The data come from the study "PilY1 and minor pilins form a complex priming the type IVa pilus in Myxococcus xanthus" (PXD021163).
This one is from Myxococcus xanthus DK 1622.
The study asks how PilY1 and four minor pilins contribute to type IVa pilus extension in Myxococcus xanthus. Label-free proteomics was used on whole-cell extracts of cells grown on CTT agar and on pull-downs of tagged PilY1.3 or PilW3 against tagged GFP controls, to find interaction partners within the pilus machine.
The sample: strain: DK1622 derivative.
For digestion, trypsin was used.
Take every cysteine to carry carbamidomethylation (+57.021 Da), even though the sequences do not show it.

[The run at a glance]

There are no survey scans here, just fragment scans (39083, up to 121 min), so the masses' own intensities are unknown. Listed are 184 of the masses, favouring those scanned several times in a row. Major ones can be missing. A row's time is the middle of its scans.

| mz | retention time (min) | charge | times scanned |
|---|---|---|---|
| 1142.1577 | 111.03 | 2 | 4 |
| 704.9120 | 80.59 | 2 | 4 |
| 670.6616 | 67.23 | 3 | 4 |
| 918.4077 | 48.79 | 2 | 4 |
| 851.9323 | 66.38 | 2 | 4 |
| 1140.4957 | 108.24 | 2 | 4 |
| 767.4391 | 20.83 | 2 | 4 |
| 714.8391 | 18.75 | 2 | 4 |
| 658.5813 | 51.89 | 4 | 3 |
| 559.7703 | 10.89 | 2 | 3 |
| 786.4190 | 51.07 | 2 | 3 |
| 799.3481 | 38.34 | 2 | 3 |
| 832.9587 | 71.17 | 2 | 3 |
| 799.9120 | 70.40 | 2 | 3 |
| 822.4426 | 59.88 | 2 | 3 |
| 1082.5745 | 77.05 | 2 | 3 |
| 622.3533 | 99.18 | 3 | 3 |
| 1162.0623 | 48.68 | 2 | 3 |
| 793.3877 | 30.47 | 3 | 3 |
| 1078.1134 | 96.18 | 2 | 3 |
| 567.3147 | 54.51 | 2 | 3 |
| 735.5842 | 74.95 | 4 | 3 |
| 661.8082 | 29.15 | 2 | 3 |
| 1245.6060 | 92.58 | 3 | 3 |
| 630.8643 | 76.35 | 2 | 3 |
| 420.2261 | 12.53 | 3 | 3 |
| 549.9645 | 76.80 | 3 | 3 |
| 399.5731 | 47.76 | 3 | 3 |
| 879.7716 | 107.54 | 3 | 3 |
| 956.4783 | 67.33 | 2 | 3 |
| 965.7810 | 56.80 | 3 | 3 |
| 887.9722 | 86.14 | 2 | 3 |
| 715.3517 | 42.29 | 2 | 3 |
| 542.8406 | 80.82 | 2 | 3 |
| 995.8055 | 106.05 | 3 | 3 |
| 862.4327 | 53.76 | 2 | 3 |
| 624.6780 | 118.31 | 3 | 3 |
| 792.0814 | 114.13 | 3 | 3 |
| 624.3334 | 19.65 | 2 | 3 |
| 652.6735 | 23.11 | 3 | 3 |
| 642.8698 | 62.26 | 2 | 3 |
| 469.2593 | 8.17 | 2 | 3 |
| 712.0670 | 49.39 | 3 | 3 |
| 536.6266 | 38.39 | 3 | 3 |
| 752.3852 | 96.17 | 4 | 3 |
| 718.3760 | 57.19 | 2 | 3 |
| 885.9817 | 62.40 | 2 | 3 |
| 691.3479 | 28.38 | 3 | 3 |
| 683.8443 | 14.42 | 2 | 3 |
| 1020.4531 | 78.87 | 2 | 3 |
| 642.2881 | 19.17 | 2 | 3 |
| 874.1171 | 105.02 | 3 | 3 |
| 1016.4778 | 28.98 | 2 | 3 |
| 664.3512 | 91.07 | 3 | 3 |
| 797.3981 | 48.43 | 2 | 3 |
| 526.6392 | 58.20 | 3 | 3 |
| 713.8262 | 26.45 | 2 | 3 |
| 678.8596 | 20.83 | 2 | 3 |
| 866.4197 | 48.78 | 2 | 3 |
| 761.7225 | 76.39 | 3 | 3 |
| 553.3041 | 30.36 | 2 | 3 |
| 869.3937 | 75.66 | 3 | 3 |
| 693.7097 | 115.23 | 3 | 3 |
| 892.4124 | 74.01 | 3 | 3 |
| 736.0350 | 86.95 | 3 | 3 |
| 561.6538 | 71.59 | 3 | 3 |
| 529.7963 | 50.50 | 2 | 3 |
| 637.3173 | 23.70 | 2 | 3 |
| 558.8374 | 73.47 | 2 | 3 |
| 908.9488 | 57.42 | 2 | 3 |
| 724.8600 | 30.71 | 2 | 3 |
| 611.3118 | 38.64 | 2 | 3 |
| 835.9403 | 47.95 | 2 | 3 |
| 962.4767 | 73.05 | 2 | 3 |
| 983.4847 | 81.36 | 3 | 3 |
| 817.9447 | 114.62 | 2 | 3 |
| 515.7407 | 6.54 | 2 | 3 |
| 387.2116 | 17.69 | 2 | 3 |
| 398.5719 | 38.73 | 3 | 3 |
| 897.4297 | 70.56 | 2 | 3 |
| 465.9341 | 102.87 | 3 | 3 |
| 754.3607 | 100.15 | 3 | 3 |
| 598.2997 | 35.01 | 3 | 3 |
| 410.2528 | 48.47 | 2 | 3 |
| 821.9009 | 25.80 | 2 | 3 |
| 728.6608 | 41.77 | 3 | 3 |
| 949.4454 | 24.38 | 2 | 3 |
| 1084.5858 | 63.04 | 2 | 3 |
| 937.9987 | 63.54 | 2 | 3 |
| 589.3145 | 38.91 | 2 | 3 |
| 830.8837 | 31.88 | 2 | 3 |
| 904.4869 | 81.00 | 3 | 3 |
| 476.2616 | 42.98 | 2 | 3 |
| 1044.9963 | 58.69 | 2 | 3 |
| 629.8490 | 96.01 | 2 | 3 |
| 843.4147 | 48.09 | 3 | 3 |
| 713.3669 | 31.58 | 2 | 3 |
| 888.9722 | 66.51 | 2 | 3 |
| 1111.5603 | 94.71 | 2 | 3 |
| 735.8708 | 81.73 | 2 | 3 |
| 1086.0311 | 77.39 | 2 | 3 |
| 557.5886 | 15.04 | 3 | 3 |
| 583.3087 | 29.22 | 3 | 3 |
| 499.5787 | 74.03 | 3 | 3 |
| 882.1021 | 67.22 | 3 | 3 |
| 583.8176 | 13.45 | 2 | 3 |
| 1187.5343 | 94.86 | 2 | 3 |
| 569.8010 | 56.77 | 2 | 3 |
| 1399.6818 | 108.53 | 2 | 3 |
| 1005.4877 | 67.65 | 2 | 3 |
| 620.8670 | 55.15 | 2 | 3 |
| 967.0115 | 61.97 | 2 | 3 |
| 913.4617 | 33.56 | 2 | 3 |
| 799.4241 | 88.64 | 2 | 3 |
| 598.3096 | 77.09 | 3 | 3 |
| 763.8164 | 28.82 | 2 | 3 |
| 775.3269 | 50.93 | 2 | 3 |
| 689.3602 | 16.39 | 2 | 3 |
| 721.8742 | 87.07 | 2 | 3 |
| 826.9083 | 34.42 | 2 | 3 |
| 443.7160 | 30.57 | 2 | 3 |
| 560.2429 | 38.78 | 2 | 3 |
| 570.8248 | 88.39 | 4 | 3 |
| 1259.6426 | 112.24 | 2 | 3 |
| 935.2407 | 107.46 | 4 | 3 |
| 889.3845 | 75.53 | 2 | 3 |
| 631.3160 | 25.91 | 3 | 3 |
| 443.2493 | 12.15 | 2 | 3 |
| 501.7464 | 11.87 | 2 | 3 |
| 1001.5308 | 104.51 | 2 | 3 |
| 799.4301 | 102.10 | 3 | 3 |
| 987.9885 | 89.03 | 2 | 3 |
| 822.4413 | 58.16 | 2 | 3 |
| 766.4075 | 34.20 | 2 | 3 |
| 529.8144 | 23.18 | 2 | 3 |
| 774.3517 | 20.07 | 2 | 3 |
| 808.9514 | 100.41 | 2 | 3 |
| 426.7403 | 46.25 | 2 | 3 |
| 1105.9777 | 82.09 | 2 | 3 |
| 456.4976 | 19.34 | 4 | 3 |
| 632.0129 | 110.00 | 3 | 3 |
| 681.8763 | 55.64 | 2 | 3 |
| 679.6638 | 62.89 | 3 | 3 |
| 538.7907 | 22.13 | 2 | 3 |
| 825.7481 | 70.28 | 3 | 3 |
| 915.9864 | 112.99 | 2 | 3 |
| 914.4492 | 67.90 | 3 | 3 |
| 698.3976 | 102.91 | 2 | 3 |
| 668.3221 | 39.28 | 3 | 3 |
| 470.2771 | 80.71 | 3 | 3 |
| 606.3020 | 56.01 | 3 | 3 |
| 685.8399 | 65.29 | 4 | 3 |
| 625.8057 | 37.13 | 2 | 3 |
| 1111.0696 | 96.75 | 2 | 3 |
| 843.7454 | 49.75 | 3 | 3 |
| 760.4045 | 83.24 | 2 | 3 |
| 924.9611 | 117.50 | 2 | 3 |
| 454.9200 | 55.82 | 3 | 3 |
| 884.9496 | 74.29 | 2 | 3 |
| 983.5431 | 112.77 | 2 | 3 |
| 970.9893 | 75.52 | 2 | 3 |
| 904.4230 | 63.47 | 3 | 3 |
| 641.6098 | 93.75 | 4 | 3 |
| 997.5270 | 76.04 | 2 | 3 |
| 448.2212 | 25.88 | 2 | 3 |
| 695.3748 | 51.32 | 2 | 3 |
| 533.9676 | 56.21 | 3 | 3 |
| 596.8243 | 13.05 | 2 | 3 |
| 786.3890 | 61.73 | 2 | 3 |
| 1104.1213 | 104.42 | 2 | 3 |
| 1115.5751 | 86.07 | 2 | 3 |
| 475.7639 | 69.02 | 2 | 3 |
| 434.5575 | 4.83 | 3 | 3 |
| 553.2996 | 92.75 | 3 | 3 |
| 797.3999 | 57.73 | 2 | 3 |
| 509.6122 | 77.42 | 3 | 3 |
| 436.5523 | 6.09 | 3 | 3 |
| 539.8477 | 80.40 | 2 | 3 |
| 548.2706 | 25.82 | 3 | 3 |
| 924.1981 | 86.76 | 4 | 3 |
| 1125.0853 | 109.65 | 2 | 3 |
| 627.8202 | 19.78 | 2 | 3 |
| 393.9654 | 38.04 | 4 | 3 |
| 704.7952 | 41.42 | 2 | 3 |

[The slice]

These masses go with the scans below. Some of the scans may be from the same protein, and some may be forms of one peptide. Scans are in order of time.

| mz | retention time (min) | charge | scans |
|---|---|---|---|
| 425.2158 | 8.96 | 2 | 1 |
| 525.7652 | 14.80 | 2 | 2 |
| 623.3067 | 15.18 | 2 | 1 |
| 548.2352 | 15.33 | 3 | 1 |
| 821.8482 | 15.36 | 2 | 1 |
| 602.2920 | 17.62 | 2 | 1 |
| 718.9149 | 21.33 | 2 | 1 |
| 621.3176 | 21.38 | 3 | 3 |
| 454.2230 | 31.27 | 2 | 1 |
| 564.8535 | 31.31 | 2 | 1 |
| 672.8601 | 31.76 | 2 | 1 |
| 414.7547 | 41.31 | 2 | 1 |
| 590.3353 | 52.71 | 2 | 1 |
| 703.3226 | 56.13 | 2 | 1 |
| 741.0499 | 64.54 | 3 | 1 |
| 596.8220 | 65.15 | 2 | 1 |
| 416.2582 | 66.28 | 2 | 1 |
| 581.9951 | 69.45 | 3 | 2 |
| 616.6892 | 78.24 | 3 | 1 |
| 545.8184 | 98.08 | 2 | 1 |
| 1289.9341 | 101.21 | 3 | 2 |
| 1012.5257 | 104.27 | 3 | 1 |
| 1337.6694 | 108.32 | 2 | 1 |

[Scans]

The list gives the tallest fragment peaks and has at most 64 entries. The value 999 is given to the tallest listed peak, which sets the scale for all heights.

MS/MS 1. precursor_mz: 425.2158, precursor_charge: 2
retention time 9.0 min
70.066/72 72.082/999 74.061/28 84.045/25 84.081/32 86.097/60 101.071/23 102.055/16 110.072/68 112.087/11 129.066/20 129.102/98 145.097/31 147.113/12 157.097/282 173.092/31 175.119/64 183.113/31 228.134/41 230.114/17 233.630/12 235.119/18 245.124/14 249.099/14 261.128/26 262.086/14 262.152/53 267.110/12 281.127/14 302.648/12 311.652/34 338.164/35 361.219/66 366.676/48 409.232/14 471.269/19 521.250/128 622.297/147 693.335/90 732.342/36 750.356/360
Peptide matches:
#1 VGATCVSR - 99%
Source protein: Phosphatidylserine decarboxylase proenzyme (psd, Q1D614)
Annotated peaks: imm(V) at 72.082; y(7) at 750.356; b(2) at 157.097; y(5) at 622.297; y(4) at 521.250; a(2) at 129.102; y(6) at 693.335; y(3) at 361.219; y(1) at 175.119; y(2) at 262.152; y(7)-H2O 2+ at 366.676; b(3) at 228.134; y(7)-H2O at 732.342; y(6)-H2O 2+ at 338.164; y(5) 2+ at 311.652; int. AT at 173.092; int. AT-CO at 145.097; imm(T) at 74.061; y(4) 2+ at 261.128; int. GA-CO at 101.071; int. GA at 129.066; int. GAT at 230.114; y(2)-NH3 at 245.124; int. TC at 262.086; y(5)-H2O 2+ at 302.648; imm(R-NH3) at 112.087

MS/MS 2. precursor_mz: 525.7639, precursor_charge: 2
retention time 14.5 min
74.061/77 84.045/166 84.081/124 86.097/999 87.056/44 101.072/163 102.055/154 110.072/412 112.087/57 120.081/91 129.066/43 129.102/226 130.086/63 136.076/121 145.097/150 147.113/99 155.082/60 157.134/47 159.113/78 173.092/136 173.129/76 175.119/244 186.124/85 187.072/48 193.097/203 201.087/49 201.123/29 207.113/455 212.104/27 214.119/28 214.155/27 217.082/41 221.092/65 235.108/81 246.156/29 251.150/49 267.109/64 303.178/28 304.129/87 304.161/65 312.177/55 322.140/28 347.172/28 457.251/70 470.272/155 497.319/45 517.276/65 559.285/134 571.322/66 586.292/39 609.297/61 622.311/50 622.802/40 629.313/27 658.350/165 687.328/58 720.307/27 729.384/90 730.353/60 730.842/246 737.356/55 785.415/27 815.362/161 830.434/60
Peptide matches:
#1 GYTASTPPTR - 99%
Source protein: Lipoprotein (MXAN_0534, Q1DEX0)
Annotated peaks: y(1) at 175.119; a(2) at 193.097; y(6) at 658.350; y(4) at 470.272; imm(Y) at 136.076; y(7) at 729.384; b(3)-H2O at 304.129; imm(T) at 74.061; y(5) at 571.322; b(2) at 221.092; y(8) at 830.434; imm(R-NH3) at 112.087; b(3) at 322.140

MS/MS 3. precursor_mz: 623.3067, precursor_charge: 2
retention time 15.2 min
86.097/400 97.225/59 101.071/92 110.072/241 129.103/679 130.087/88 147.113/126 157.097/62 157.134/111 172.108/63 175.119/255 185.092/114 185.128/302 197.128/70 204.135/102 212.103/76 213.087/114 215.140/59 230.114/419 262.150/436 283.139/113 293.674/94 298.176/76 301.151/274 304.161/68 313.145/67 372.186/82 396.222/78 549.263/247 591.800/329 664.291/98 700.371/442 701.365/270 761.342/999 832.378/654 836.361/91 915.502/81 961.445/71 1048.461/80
Peptide matches:
#1 LATQAPDATDSR - 99%
Source protein: Conserved domain protein (MXAN_5494, Q1D136)
Annotated peaks: y(7) at 761.342; y(8) at 832.378; y(2) at 262.150; int. TQ at 230.114; imm(L/I) at 86.097; b(2) at 185.128; int. ATQ at 301.151; y(1) at 175.119; y(5) at 549.263; int. PD at 213.087; int. PD-CO at 185.092; int. ATQ-H2O at 283.139; a(2) at 157.134; y(6) at 664.291; imm(Q) at 101.071; int. ATQA at 372.186; b(4)-H2O at 396.222; int. TQ-H2O at 212.103

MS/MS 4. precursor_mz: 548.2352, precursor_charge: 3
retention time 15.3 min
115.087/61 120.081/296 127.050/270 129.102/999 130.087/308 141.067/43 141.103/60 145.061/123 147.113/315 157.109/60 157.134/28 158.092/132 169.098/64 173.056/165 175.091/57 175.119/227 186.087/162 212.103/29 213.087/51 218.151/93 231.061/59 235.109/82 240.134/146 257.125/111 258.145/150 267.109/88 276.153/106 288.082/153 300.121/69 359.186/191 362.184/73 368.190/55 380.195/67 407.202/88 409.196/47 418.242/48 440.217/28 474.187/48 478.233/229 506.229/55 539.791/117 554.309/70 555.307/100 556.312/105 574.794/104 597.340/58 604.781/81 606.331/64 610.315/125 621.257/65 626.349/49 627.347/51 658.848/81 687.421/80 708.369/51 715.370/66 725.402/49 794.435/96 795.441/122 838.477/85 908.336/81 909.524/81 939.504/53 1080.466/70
Peptide matches:
#1 GDDFKDDDEKAMEK - 99%
Source protein: Ribosomal protein L32p (MXAN_4774, Q1D337)
Annotated peaks: y(1)-H2O at 129.102; y(1) at 147.113; y(1)-NH3 at 130.087; imm(F) at 120.081; y(4) at 478.233; y(6)-H2O 2+ at 359.186; b(2) at 173.056; b(3) at 288.082; y(2)-H2O at 258.145; a(2) at 145.061; y(2) at 276.153; y(3) at 407.202; y(10) 2+ at 604.781; b(8) at 908.336; y(9) at 1080.466; y(5) at 606.331; y(6) 2+ at 368.190; int. DDFK at 506.229; int. KDDD at 474.187

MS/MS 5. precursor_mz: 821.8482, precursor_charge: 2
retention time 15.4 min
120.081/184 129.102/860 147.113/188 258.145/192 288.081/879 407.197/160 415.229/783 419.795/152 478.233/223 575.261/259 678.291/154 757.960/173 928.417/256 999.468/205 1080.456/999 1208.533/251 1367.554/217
Same neutral mass as scan 4, in a different charge state and at about the same time. Recurring here: that scan's b(3), y(1), y(3), y(4) and y(9).
Peptide matches:
#1 GDDFKDDDEKAMEK - 99%
Source protein: Ribosomal protein L32p (MXAN_4774, Q1D337)
Annotated peaks: y(9) at 1080.456; b(3) at 288.081; y(1)-H2O at 129.102; y(10) at 1208.533; y(4) at 478.233; b(12) at 1367.554; y(2)-H2O at 258.145; y(1) at 147.113; imm(F) at 120.081; y(3) at 407.197

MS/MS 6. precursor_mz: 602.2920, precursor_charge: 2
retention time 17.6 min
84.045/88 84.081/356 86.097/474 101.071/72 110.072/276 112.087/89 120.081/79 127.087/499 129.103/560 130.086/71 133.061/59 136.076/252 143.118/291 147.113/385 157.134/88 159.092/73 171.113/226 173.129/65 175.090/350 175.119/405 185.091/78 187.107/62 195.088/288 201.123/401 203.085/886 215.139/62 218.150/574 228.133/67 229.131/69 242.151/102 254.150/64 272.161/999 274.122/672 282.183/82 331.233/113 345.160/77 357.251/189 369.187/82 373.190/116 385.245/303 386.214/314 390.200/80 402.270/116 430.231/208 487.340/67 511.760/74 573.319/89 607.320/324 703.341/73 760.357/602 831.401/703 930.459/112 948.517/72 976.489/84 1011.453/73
Peptide matches:
#1 AMAVAGSTEPGGR - 99%
Source protein: Treponemal membrane protein B-like protein (MXAN_5193, Q1D1X7)
Annotated peaks: b(2) at 203.085; y(9) at 831.401; b(3) at 274.122; y(8) at 760.357; y(1) at 175.119; a(2) at 175.090; y(4) at 386.214; b(4) at 373.190; y(10) at 930.459; int. AVA at 242.151; imm(R-NH3) at 112.087; imm(E-H2O) at 84.045; y(4)-NH3 at 369.187; b(12)-H2O at 1011.453; y(7) at 703.341; int. VAG at 228.133

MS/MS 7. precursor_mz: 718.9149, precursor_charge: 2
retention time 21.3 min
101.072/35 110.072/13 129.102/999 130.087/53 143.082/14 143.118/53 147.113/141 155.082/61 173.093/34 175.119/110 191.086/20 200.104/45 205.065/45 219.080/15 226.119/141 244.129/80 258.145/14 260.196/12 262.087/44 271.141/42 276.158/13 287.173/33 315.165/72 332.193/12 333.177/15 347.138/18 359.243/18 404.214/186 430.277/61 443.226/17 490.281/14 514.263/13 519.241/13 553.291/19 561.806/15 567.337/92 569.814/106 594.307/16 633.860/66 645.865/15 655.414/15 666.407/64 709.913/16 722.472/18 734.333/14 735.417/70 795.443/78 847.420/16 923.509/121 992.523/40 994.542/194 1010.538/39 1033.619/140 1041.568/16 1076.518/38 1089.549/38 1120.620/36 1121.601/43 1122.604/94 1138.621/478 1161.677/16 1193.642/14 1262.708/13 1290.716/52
Peptide matches:
#1 GLKPGLRPVDAGEK - 99%
Source protein: Phosphatidylserine decarboxylase proenzyme (psd, Q1D614)
Annotated peaks: y(1)-H2O at 129.102; y(11) at 1138.621; y(4) at 404.214; y(1) at 147.113; b(10) at 1033.619; y(11) 2+ at 569.814; y(3)-H2O at 315.165; y(12) 2+ at 633.860; y(1)-NH3 at 130.087; a(2) at 143.118; b(13) at 1290.716; y(11)-NH3 at 1121.601; y(11)-H2O at 1120.620; b(7) at 722.472; y(10) at 1041.568; prec-H2O 2+ at 709.913; b(12) at 1161.677; y(3) at 333.177; b(13) 2+ at 645.865; y(2)-H2O at 258.145; y(2) at 276.158; y(5) at 519.241

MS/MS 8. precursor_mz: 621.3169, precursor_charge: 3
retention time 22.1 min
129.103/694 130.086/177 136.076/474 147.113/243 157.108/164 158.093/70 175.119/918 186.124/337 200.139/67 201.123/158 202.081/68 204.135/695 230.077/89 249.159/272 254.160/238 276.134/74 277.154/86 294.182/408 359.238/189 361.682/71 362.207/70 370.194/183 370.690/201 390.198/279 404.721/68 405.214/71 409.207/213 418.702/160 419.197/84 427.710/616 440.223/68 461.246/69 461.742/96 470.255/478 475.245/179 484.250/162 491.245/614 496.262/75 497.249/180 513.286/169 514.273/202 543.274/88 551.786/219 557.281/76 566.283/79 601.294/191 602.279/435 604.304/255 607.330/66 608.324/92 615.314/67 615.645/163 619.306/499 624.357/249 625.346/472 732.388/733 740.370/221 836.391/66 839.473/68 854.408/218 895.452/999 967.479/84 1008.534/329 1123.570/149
Peptide matches: no peptide assigned

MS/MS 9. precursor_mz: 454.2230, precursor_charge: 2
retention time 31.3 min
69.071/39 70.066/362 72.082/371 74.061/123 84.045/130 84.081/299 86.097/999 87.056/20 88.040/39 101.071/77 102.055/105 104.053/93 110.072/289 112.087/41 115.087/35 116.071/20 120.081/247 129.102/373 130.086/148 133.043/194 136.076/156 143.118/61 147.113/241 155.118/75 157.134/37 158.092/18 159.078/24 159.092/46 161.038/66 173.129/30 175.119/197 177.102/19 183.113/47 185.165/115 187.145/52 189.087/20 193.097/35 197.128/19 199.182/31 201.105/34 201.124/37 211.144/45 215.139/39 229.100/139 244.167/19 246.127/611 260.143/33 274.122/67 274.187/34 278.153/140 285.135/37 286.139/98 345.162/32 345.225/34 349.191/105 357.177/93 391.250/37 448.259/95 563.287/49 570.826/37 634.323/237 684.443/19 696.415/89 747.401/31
Peptide matches:
#1 CLADVAMK - 99%
Source protein: Ribosomal protein L32p (MXAN_4774, Q1D337)
Annotated peaks: imm(L/I) at 86.097; a(2) at 246.127; y(1)-H2O at 129.102; imm(V) at 72.082; imm(K-NH3) at 84.081; y(1) at 147.113; y(6) at 634.323; a(1) at 133.043; y(1)-NH3 at 130.086; y(2) at 278.153; y(3) at 349.191; int. ADV at 286.139; y(4) at 448.259; imm(M) at 104.053; int. ADVA at 357.177; b(2) at 274.122; y(5) at 563.287; imm(D) at 88.040; y(2)-H2O at 260.143; b(3) at 345.162; y(7) at 747.401

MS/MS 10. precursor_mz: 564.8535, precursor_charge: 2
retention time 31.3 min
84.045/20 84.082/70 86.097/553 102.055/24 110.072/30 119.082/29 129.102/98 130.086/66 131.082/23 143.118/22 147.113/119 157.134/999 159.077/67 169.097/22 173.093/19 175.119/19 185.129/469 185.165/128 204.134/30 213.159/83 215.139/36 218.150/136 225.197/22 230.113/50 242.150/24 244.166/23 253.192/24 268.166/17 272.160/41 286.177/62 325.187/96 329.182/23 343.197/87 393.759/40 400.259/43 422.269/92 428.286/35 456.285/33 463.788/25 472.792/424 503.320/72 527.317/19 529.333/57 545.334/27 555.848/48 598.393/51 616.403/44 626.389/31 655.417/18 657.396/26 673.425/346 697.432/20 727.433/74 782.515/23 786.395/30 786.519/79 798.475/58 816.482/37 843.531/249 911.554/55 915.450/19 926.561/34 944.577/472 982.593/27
Peptide matches:
#1 LAKETAAILAK - 99%
Source protein: histidine kinase (MXAN_0230, Q1DFR1)
Annotated peaks: a(2) at 157.134; imm(L/I) at 86.097; y(9) at 944.577; b(2) at 185.129; y(9) 2+ at 472.792; y(2) at 218.150; y(1) at 147.113; y(1)-H2O at 129.102; b(7) 2+ at 343.197; imm(K-NH3) at 84.082; y(1)-NH3 at 130.086; b(8) at 798.475; b(9) at 911.554; prec-H2O 2+ at 555.848; b(5) 2+ at 272.160; y(8) at 816.482; y(9)-H2O at 926.561; b(9) 2+ at 456.285; b(10) at 982.593; y(9)-H2O 2+ at 463.788; imm(E) at 102.055; int. AKE at 329.182; imm(E-H2O) at 84.045; int. TA at 173.093

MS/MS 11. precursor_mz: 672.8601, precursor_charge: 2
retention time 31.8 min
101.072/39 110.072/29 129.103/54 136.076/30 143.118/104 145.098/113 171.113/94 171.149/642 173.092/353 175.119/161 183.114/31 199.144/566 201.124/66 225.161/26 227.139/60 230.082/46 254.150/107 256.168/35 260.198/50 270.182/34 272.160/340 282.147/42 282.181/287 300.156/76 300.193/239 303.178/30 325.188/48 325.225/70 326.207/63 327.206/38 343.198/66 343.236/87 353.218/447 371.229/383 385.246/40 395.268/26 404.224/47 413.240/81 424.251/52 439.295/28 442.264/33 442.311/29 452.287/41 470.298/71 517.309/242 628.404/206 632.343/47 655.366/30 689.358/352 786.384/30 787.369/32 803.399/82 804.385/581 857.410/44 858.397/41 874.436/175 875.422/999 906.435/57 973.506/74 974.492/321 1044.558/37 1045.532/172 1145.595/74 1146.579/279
Peptide matches: none found

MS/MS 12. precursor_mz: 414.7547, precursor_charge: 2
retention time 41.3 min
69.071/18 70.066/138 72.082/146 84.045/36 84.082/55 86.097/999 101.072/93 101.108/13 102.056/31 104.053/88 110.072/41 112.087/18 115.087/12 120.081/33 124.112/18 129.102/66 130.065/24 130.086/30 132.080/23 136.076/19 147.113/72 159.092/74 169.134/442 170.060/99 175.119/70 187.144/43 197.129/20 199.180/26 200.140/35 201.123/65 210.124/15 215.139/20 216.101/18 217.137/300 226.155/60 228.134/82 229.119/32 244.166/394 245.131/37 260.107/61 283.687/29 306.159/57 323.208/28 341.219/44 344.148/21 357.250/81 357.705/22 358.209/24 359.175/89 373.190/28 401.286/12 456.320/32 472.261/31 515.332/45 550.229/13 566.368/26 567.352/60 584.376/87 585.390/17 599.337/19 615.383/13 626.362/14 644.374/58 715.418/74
Peptide matches:
#1 LMQVLPK - 99%
Source protein: Phosphatidylserine decarboxylase proenzyme (psd, Q1D614)
Annotated peaks: imm(L/I) at 86.097; y(2) at 244.166; a(2) at 217.137; imm(V) at 72.082; imm(P) at 70.066; imm(Q) at 101.072; int. MQV at 359.175; imm(M) at 104.053; y(5) at 584.376; int. QV at 228.134; y(3) at 357.250; y(6) at 715.418; y(1) at 147.113; y(1)-H2O at 129.102; int. MQ at 260.107; y(2)-H2O at 226.155; y(5)-NH3 at 567.352; imm(K-NH3) at 84.082; int. QVL at 341.219; b(2) at 245.131; imm(Q-NH3) at 84.045; int. QV-CO at 200.140; y(4) at 456.320; b(4) at 472.261; y(1)-NH3 at 130.086; b(3) at 373.190; y(6) 2+ at 358.209; imm(K) at 101.108

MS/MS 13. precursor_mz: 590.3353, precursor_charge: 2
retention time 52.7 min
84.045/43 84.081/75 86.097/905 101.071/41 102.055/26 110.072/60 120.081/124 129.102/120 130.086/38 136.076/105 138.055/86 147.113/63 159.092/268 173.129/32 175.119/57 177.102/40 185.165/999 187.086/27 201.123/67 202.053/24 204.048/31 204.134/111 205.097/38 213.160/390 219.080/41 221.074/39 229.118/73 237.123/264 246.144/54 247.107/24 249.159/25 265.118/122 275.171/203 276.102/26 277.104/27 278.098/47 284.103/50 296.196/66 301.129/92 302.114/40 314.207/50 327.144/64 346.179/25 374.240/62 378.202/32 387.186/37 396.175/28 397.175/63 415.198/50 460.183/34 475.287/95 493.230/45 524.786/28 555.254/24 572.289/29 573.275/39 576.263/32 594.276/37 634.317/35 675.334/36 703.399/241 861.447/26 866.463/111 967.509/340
Peptide matches:
#1 LVTYLDTVAGK - 99%
Source protein: Phosphatidylserine decarboxylase proenzyme (psd, Q1D614)
Annotated peaks: a(2) at 185.165; imm(L/I) at 86.097; b(2) at 213.160; y(9) at 967.509; int. TY-CO at 237.123; y(7) at 703.399; y(3) at 275.171; int. TY at 265.118; y(1)-H2O at 129.102; y(2) at 204.134; y(8) at 866.463; imm(Y) at 136.076; y(5) at 475.287; imm(K-NH3) at 84.081; int. LD at 229.118; int. VT at 201.123; b(3)-H2O at 296.196; y(1) at 147.113; y(4) at 374.240; b(3) at 314.207; int. TYLD at 493.230; y(1)-NH3 at 130.086; int. DTVA at 387.186; int. TYL at 378.202; int. VT-CO at 173.129; y(10)-H2O 2+ at 524.786; int. TY-H2O at 247.107

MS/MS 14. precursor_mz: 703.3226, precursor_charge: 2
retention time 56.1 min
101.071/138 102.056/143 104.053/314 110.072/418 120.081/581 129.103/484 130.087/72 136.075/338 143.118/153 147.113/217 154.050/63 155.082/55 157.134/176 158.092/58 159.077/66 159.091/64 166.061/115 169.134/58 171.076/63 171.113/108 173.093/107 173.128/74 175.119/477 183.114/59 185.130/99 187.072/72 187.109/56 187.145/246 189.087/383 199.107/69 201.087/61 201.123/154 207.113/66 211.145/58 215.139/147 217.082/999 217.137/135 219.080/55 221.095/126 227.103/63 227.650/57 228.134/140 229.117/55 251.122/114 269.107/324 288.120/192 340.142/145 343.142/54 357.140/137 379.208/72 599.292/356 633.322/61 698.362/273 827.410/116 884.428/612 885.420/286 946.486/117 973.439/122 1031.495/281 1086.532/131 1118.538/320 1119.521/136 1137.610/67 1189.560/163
Peptide matches:
#1 SEASFGEVGYGFR - 99%
Source protein: Coproporphyrinogen III oxidase family protein (MXAN_2888, Q1D8C4)
Annotated peaks: b(2) at 217.082; y(8) at 884.428; imm(F) at 120.081; y(1) at 175.119; a(2) at 189.087; y(5) at 599.292; imm(Y) at 136.075; y(10) at 1118.538; y(9) at 1031.495; y(6) at 698.362; b(3) at 288.120; y(11) at 1189.560; int. EV-CO at 201.123; imm(E) at 102.056; b(4)-H2O at 357.140; y(7) at 827.410; int. EA-CO at 173.093; int. GE at 187.072; y(3) at 379.208; int. AS at 159.077; int. EA at 201.087; y(1)-NH3 at 158.092; int. EV at 229.117

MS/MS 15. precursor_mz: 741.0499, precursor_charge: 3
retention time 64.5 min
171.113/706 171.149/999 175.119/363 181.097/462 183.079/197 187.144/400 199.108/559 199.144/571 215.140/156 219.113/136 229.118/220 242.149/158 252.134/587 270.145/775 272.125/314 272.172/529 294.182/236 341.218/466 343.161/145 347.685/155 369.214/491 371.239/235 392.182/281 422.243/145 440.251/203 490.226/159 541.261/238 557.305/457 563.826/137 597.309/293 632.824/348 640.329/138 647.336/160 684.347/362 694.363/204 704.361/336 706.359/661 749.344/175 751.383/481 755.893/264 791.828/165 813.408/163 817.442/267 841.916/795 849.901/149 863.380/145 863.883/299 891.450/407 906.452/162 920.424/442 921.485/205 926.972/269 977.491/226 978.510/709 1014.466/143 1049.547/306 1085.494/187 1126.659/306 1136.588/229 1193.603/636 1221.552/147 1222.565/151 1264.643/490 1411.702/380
Peptide matches:
#1 VAPTAVGDVFAGSAGGLGHGEVPR - 99%
Source protein: Conserved domain protein (MXAN_2761, Q1D8P5)
Annotated peaks: y(18) 2+ at 841.916; int. APT at 270.145; y(10) at 978.510; b(2) at 171.113; y(15) 2+ at 706.359; y(13) at 1193.603; int. APT-H2O at 252.134; int. PT at 199.108; y(2) at 272.172; b(4) at 369.214; y(14) at 1264.643; y(7) at 751.383; a(4) at 341.218; int. PT-H2O at 181.097; y(5) at 557.305; y(19) 2+ at 891.450; y(15) at 1411.702; y(1) at 175.119; y(22) 3+ at 684.347; y(14) 2+ at 632.824; int. VGD at 272.125; y(11) at 1049.547; y(13) 2+ at 597.309; y(20) 2+ at 926.972; y(16) 2+ at 755.893; int. PTAVGD at 541.261; y(3) at 371.239; y(12) at 1136.588; y(21) 2+ at 977.491; int. EV at 229.118; y(9) at 921.485; y(6) at 694.363; b(5) at 440.251; y(17) 2+ at 813.408; y(6) 2+ at 347.685; b(5)-H2O at 422.243; int. AVGD at 343.161; int. FA at 219.113

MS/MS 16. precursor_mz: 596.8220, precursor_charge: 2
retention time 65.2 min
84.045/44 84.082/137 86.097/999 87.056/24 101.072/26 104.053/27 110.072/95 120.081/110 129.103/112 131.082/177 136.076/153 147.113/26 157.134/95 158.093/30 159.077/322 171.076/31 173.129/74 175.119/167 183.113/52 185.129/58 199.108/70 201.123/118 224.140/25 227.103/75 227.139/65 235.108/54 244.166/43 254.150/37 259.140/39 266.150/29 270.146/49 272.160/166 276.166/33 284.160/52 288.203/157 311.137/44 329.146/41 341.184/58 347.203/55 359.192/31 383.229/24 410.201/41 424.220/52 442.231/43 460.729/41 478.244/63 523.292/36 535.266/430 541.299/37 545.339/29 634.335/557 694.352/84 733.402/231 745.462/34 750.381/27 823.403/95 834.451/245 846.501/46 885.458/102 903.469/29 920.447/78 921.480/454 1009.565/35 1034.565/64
Peptide matches:
#1 SALSTVVGMATR - 99%
Source protein: Phosphatidylserine decarboxylase proenzyme (psd, Q1D614)
Annotated peaks: imm(L/I) at 86.097; y(6) at 634.335; y(9) at 921.480; y(5) at 535.266; b(2) at 159.077; y(8) at 834.451; y(7) at 733.402; a(2) at 131.082; y(1) at 175.119; b(3) at 272.160; int. LS at 201.123; int. AL-CO at 157.134; int. LS-CO at 173.129; y(10) at 1034.565; y(4) at 478.244; b(4)-H2O at 341.184; int. AL at 185.129; y(3) at 347.203; int. LS-H2O at 183.113; a(3) at 244.166; b(5)-H2O at 442.231; y(2)-NH3 at 259.140; b(3)-H2O at 254.150; b(6)-H2O at 541.299; y(2) at 276.166; b(4) at 359.192; y(1)-NH3 at 158.093; y(9)-H2O at 903.469; imm(M) at 104.053

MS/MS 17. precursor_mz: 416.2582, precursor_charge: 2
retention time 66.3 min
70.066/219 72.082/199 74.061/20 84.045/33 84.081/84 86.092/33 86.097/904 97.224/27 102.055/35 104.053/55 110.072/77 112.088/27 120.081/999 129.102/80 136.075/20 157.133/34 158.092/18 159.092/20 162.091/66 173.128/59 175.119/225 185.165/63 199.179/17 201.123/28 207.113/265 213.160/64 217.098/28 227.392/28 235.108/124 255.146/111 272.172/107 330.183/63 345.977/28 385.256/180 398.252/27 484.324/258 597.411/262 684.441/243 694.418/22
Peptide matches:
#1 FSLVLPR - 99%
Source protein: Signal transduction histidine-protein kinase/phosphatase MprB (MXAN_5184, Q1D1Y6)
Annotated peaks: imm(F) at 120.081; imm(L/I) at 86.097; a(2) at 207.113; y(5) at 597.411; y(4) at 484.324; y(6) at 684.441; y(1) at 175.119; imm(P) at 70.066; imm(V) at 72.082; y(3) at 385.256; b(2) at 235.108; y(2)-NH3 at 255.146; y(2) at 272.172; int. LV at 213.160; b(3)-H2O at 330.183; int. LV-CO at 185.165; int. SL-CO at 173.128; b(2)-H2O at 217.098; int. SL at 201.123; imm(R-NH3) at 112.088; y(1)-NH3 at 158.092

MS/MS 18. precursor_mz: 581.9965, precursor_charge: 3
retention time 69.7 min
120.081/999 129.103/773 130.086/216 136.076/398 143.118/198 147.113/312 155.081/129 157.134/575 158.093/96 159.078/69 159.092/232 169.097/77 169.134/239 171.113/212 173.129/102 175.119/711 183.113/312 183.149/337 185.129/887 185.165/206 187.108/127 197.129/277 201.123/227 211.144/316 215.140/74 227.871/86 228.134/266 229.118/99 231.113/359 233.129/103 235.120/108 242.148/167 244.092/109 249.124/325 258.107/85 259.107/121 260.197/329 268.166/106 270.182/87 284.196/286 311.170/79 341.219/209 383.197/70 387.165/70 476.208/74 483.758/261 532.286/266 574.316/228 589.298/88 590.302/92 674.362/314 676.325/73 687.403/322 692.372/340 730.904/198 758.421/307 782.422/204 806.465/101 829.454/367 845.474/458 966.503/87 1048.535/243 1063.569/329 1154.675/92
Peptide matches:
#1 IAVLGLNPHAGEGGLLGR - 90%
Source protein: 4-hydroxythreonine-4-phosphate dehydrogenase (pdxA, Q1DF36)
Annotated peaks: b(2) at 185.129; y(1) at 175.119; a(2) at 157.134; y(9) at 829.454; y(11) at 1063.569; y(14) 2+ at 674.362; y(8) at 758.421; b(3) at 284.196; int. GGL at 228.134; y(11) 2+ at 532.286; y(10) 2+ at 483.758; int. AVLG at 341.219; y(15) 2+ at 730.904; int. GEG at 244.092; y(1)-NH3 at 158.093; y(10) at 966.503; int. VLG at 270.182; int. AGE at 258.107
Another precursor seems to contribute: EFQGKPLVSALQADLK/3 at m/z 581.99, with y(1) at 147.113; y(2) at 260.197; y(5) at 574.316; y(6) at 687.403; y(8) at 845.474; y(11) at 1154.675

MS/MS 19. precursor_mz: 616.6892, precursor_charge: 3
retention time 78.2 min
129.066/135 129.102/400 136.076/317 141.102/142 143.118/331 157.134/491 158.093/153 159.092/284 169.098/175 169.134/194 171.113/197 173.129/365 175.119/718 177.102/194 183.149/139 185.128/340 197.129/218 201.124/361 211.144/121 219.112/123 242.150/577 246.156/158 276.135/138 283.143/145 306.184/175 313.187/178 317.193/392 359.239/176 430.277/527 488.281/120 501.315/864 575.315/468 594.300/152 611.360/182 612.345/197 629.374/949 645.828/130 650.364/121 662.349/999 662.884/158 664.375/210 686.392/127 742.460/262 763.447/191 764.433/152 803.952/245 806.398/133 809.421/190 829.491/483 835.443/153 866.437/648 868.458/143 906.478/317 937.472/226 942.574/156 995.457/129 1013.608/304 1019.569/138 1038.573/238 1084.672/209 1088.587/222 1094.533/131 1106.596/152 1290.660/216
Peptide matches:
#1 AGLGTLNHAALSLQALAAR - 99%
Source protein: ATP-dependent dethiobiotin synthetase BioD (bioD, Q1DCV7)
Annotated peaks: y(6) at 629.374; y(5) at 501.315; y(1) at 175.119; b(3) at 242.150; y(4) at 430.277; int. AL-CO at 157.134; y(8) at 829.491; y(3) at 317.193; int. LS-CO at 173.129; int. LS at 201.124; int. AL at 185.128; b(10) at 906.478; y(10) at 1013.608; y(7) at 742.460; y(16) 2+ at 803.952; b(12)-H2O at 1088.587; y(6)-NH3 at 612.345; y(12) 2+ at 611.360; int. LQA at 313.187; y(2) at 246.156; y(9) at 942.574; b(9) at 835.443; y(1)-NH3 at 158.093; b(12) at 1106.596; b(11) at 1019.569; b(2) at 129.066
Another precursor seems to contribute: IGAVHSVVFAGFSSEALR/3 at m/z 616.33, with b(2) at 171.113; y(3) at 359.239; y(4) at 488.281; y(5) at 575.315; y(6) at 662.349; b(7) at 664.375; b(8) at 763.447; y(7) at 809.421; y(8) at 866.437; y(9) at 937.472; b(11) at 1038.573

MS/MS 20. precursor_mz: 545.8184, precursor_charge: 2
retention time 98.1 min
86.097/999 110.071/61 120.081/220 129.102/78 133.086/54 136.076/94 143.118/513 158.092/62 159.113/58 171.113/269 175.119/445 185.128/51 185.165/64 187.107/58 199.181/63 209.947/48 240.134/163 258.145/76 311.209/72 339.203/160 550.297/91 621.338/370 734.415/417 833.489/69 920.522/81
Peptide matches:
#1 GLSVLALFDR - 99%
Source protein: Signal transduction histidine-protein kinase/phosphatase MprB (MXAN_5184, Q1D1Y6)
Annotated peaks: imm(L/I) at 86.097; a(2) at 143.118; y(1) at 175.119; y(6) at 734.415; y(5) at 621.338; b(2) at 171.113; imm(F) at 120.081; b(3)-H2O at 240.134; b(4)-H2O at 339.203; y(4) at 550.297; y(8) at 920.522; b(3) at 258.145; y(7) at 833.489; y(1)-NH3 at 158.092; int. SV-CO at 159.113; int. SV at 187.107; int. LA at 185.128

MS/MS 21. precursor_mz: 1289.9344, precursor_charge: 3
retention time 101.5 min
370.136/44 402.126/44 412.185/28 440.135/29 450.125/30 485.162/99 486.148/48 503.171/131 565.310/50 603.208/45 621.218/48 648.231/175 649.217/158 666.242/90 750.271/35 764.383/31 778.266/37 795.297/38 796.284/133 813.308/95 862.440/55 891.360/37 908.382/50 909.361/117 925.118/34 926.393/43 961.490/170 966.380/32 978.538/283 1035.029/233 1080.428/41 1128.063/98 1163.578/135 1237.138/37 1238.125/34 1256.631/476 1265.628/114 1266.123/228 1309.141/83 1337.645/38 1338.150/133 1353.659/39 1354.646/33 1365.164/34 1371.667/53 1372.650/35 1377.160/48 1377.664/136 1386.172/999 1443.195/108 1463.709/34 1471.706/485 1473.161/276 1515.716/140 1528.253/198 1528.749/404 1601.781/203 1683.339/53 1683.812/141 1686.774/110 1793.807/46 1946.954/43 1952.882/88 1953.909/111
Peptide matches: no reliable match

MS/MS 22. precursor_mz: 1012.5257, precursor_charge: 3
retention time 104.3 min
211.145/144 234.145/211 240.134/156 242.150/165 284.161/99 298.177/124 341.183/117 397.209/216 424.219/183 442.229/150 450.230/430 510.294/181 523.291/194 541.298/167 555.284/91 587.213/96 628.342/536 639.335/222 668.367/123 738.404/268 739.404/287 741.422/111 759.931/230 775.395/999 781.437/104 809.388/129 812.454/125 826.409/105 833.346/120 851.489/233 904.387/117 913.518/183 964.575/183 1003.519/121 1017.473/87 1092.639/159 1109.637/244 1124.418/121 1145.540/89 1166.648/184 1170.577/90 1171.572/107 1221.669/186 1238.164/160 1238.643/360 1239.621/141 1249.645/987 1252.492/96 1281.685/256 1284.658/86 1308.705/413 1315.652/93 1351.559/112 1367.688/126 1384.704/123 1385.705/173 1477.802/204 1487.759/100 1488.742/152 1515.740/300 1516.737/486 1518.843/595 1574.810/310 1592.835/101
Peptide matches: unassigned

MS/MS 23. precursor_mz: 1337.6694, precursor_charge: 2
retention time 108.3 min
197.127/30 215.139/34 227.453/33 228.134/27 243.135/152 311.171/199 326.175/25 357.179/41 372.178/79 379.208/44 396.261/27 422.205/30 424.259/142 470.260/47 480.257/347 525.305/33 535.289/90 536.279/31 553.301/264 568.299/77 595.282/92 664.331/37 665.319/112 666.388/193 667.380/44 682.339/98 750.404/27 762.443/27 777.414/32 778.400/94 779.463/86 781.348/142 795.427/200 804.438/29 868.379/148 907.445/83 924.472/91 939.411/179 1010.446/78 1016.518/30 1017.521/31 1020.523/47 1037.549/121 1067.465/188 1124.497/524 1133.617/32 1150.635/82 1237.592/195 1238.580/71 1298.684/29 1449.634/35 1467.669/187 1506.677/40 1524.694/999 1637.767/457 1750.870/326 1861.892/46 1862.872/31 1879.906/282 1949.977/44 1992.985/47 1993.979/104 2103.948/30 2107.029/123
Peptide matches:
#1 LEEPVNLELLGETLGGAASGEDTGFR - 99%
Source protein: Ribosomal protein L32p (MXAN_4774, Q1D337)
Annotated peaks: y(16) at 1524.694; y(12) at 1124.497; y(17) at 1637.767; y(4) at 480.257; y(18) at 1750.870; y(19) at 1879.906; int. PVNLE at 553.301; b(7) at 795.427; int. PVN at 311.171; y(13) at 1237.592; y(11) at 1067.465; y(15) at 1467.669; y(9) at 939.411; b(2) at 243.135; y(8) at 868.379; y(7) at 781.348; int. PVNL at 424.259; y(21) at 2107.029; b(9) at 1037.549; b(6)-NH3 at 665.319; y(20) isotope at 1993.979; b(6) at 682.339; b(7)-NH3 at 778.400; y(5) at 595.282; b(8) at 924.472; b(8)-NH3 at 907.445; b(10) at 1150.635; b(3) at 372.178; y(10) at 1010.446; b(5) at 568.299; b(9)-NH3 at 1020.523; int. NLEL at 470.260; y(20) at 1992.985; y(19)-H2O at 1861.892; y(3) at 379.208; int. NLE at 357.179; y(16)-H2O at 1506.677; b(6)-H2O at 664.331; a(2) at 215.139; b(7)-H2O at 777.414; b(10)-NH3 at 1133.617; y(19)-NH3 at 1862.872; int. PV at 197.127; int. NL at 228.134

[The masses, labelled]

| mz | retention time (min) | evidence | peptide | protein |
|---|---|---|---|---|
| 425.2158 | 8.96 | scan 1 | VGATCVSR | psd |
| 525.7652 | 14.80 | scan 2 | GYTASTPPTR | Lipoprotein (Q1DEX0) |
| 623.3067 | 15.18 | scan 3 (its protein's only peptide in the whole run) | LATQAPDATDSR | Conserved domain protein (Q1D136) (rests on one peptide) |
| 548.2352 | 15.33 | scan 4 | GDDFKDDDEKAMEK | Ribosomal protein L32p (Q1D337) |
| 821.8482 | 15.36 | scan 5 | GDDFKDDDEKAMEK | Ribosomal protein L32p (Q1D337) |
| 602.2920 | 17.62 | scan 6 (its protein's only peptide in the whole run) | AMAVAGSTEPGGR | Treponemal membrane protein B-like protein (Q1D1X7) (rests on one peptide) |
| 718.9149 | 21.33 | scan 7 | GLKPGLRPVDAGEK | psd |
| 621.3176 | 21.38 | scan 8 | unknown | - |
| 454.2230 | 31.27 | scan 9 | CLADVAMK | Ribosomal protein L32p (Q1D337) |
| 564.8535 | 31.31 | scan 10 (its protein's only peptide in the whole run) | LAKETAAILAK | histidine kinase (Q1DFR1) (rests on one peptide) |
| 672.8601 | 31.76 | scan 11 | unknown | - |
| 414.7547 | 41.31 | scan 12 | LMQVLPK | psd |
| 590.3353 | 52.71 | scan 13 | LVTYLDTVAGK | psd |
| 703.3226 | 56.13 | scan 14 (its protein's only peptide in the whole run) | SEASFGEVGYGFR | Coproporphyrinogen III oxidase family protein (Q1D8C4) (rests on one peptide) |
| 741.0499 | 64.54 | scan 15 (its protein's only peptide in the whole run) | VAPTAVGDVFAGSAGGLGHGEVPR | Conserved domain protein (Q1D8P5) (rests on one peptide) |
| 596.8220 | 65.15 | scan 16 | SALSTVVGMATR | psd |
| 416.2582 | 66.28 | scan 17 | FSLVLPR | Signal transduction histidine-protein kinase/phosphatase MprB (Q1D1Y6) |
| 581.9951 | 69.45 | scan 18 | IAVLGLNPHAGEGGLLGR | pdxA |
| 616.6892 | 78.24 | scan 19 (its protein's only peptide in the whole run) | AGLGTLNHAALSLQALAAR | bioD (rests on one peptide) |
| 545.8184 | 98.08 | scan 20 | GLSVLALFDR | Signal transduction histidine-protein kinase/phosphatase MprB (Q1D1Y6) |
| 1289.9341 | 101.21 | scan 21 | unknown | - |
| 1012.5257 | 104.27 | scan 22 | unknown | - |
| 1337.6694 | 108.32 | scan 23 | LEEPVNLELLGETLGGAASGEDTGFR | Ribosomal protein L32p (Q1D337) |

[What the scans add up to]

- Scans 1, 7, 12, 13 and 16: 5 peptides of Phosphatidylserine decarboxylase proenzyme (psd, Q1D614). These scans cover residues 9-27, 70-83, 184-194 and 200-207 of its 280 residues.
- Scans 4, 5, 9 and 23: 3 peptides of Ribosomal protein L32p (MXAN_4774, Q1D337). These scans cover residues 15-40, 75-82 and 99-112 of its 200 residues.
- Scans 17 and 20: 2 peptides of Signal transduction histidine-protein kinase/phosphatase MprB (MXAN_5184, Q1D1Y6). These scans cover residues 130-139 and 570-576 of its 578 residues.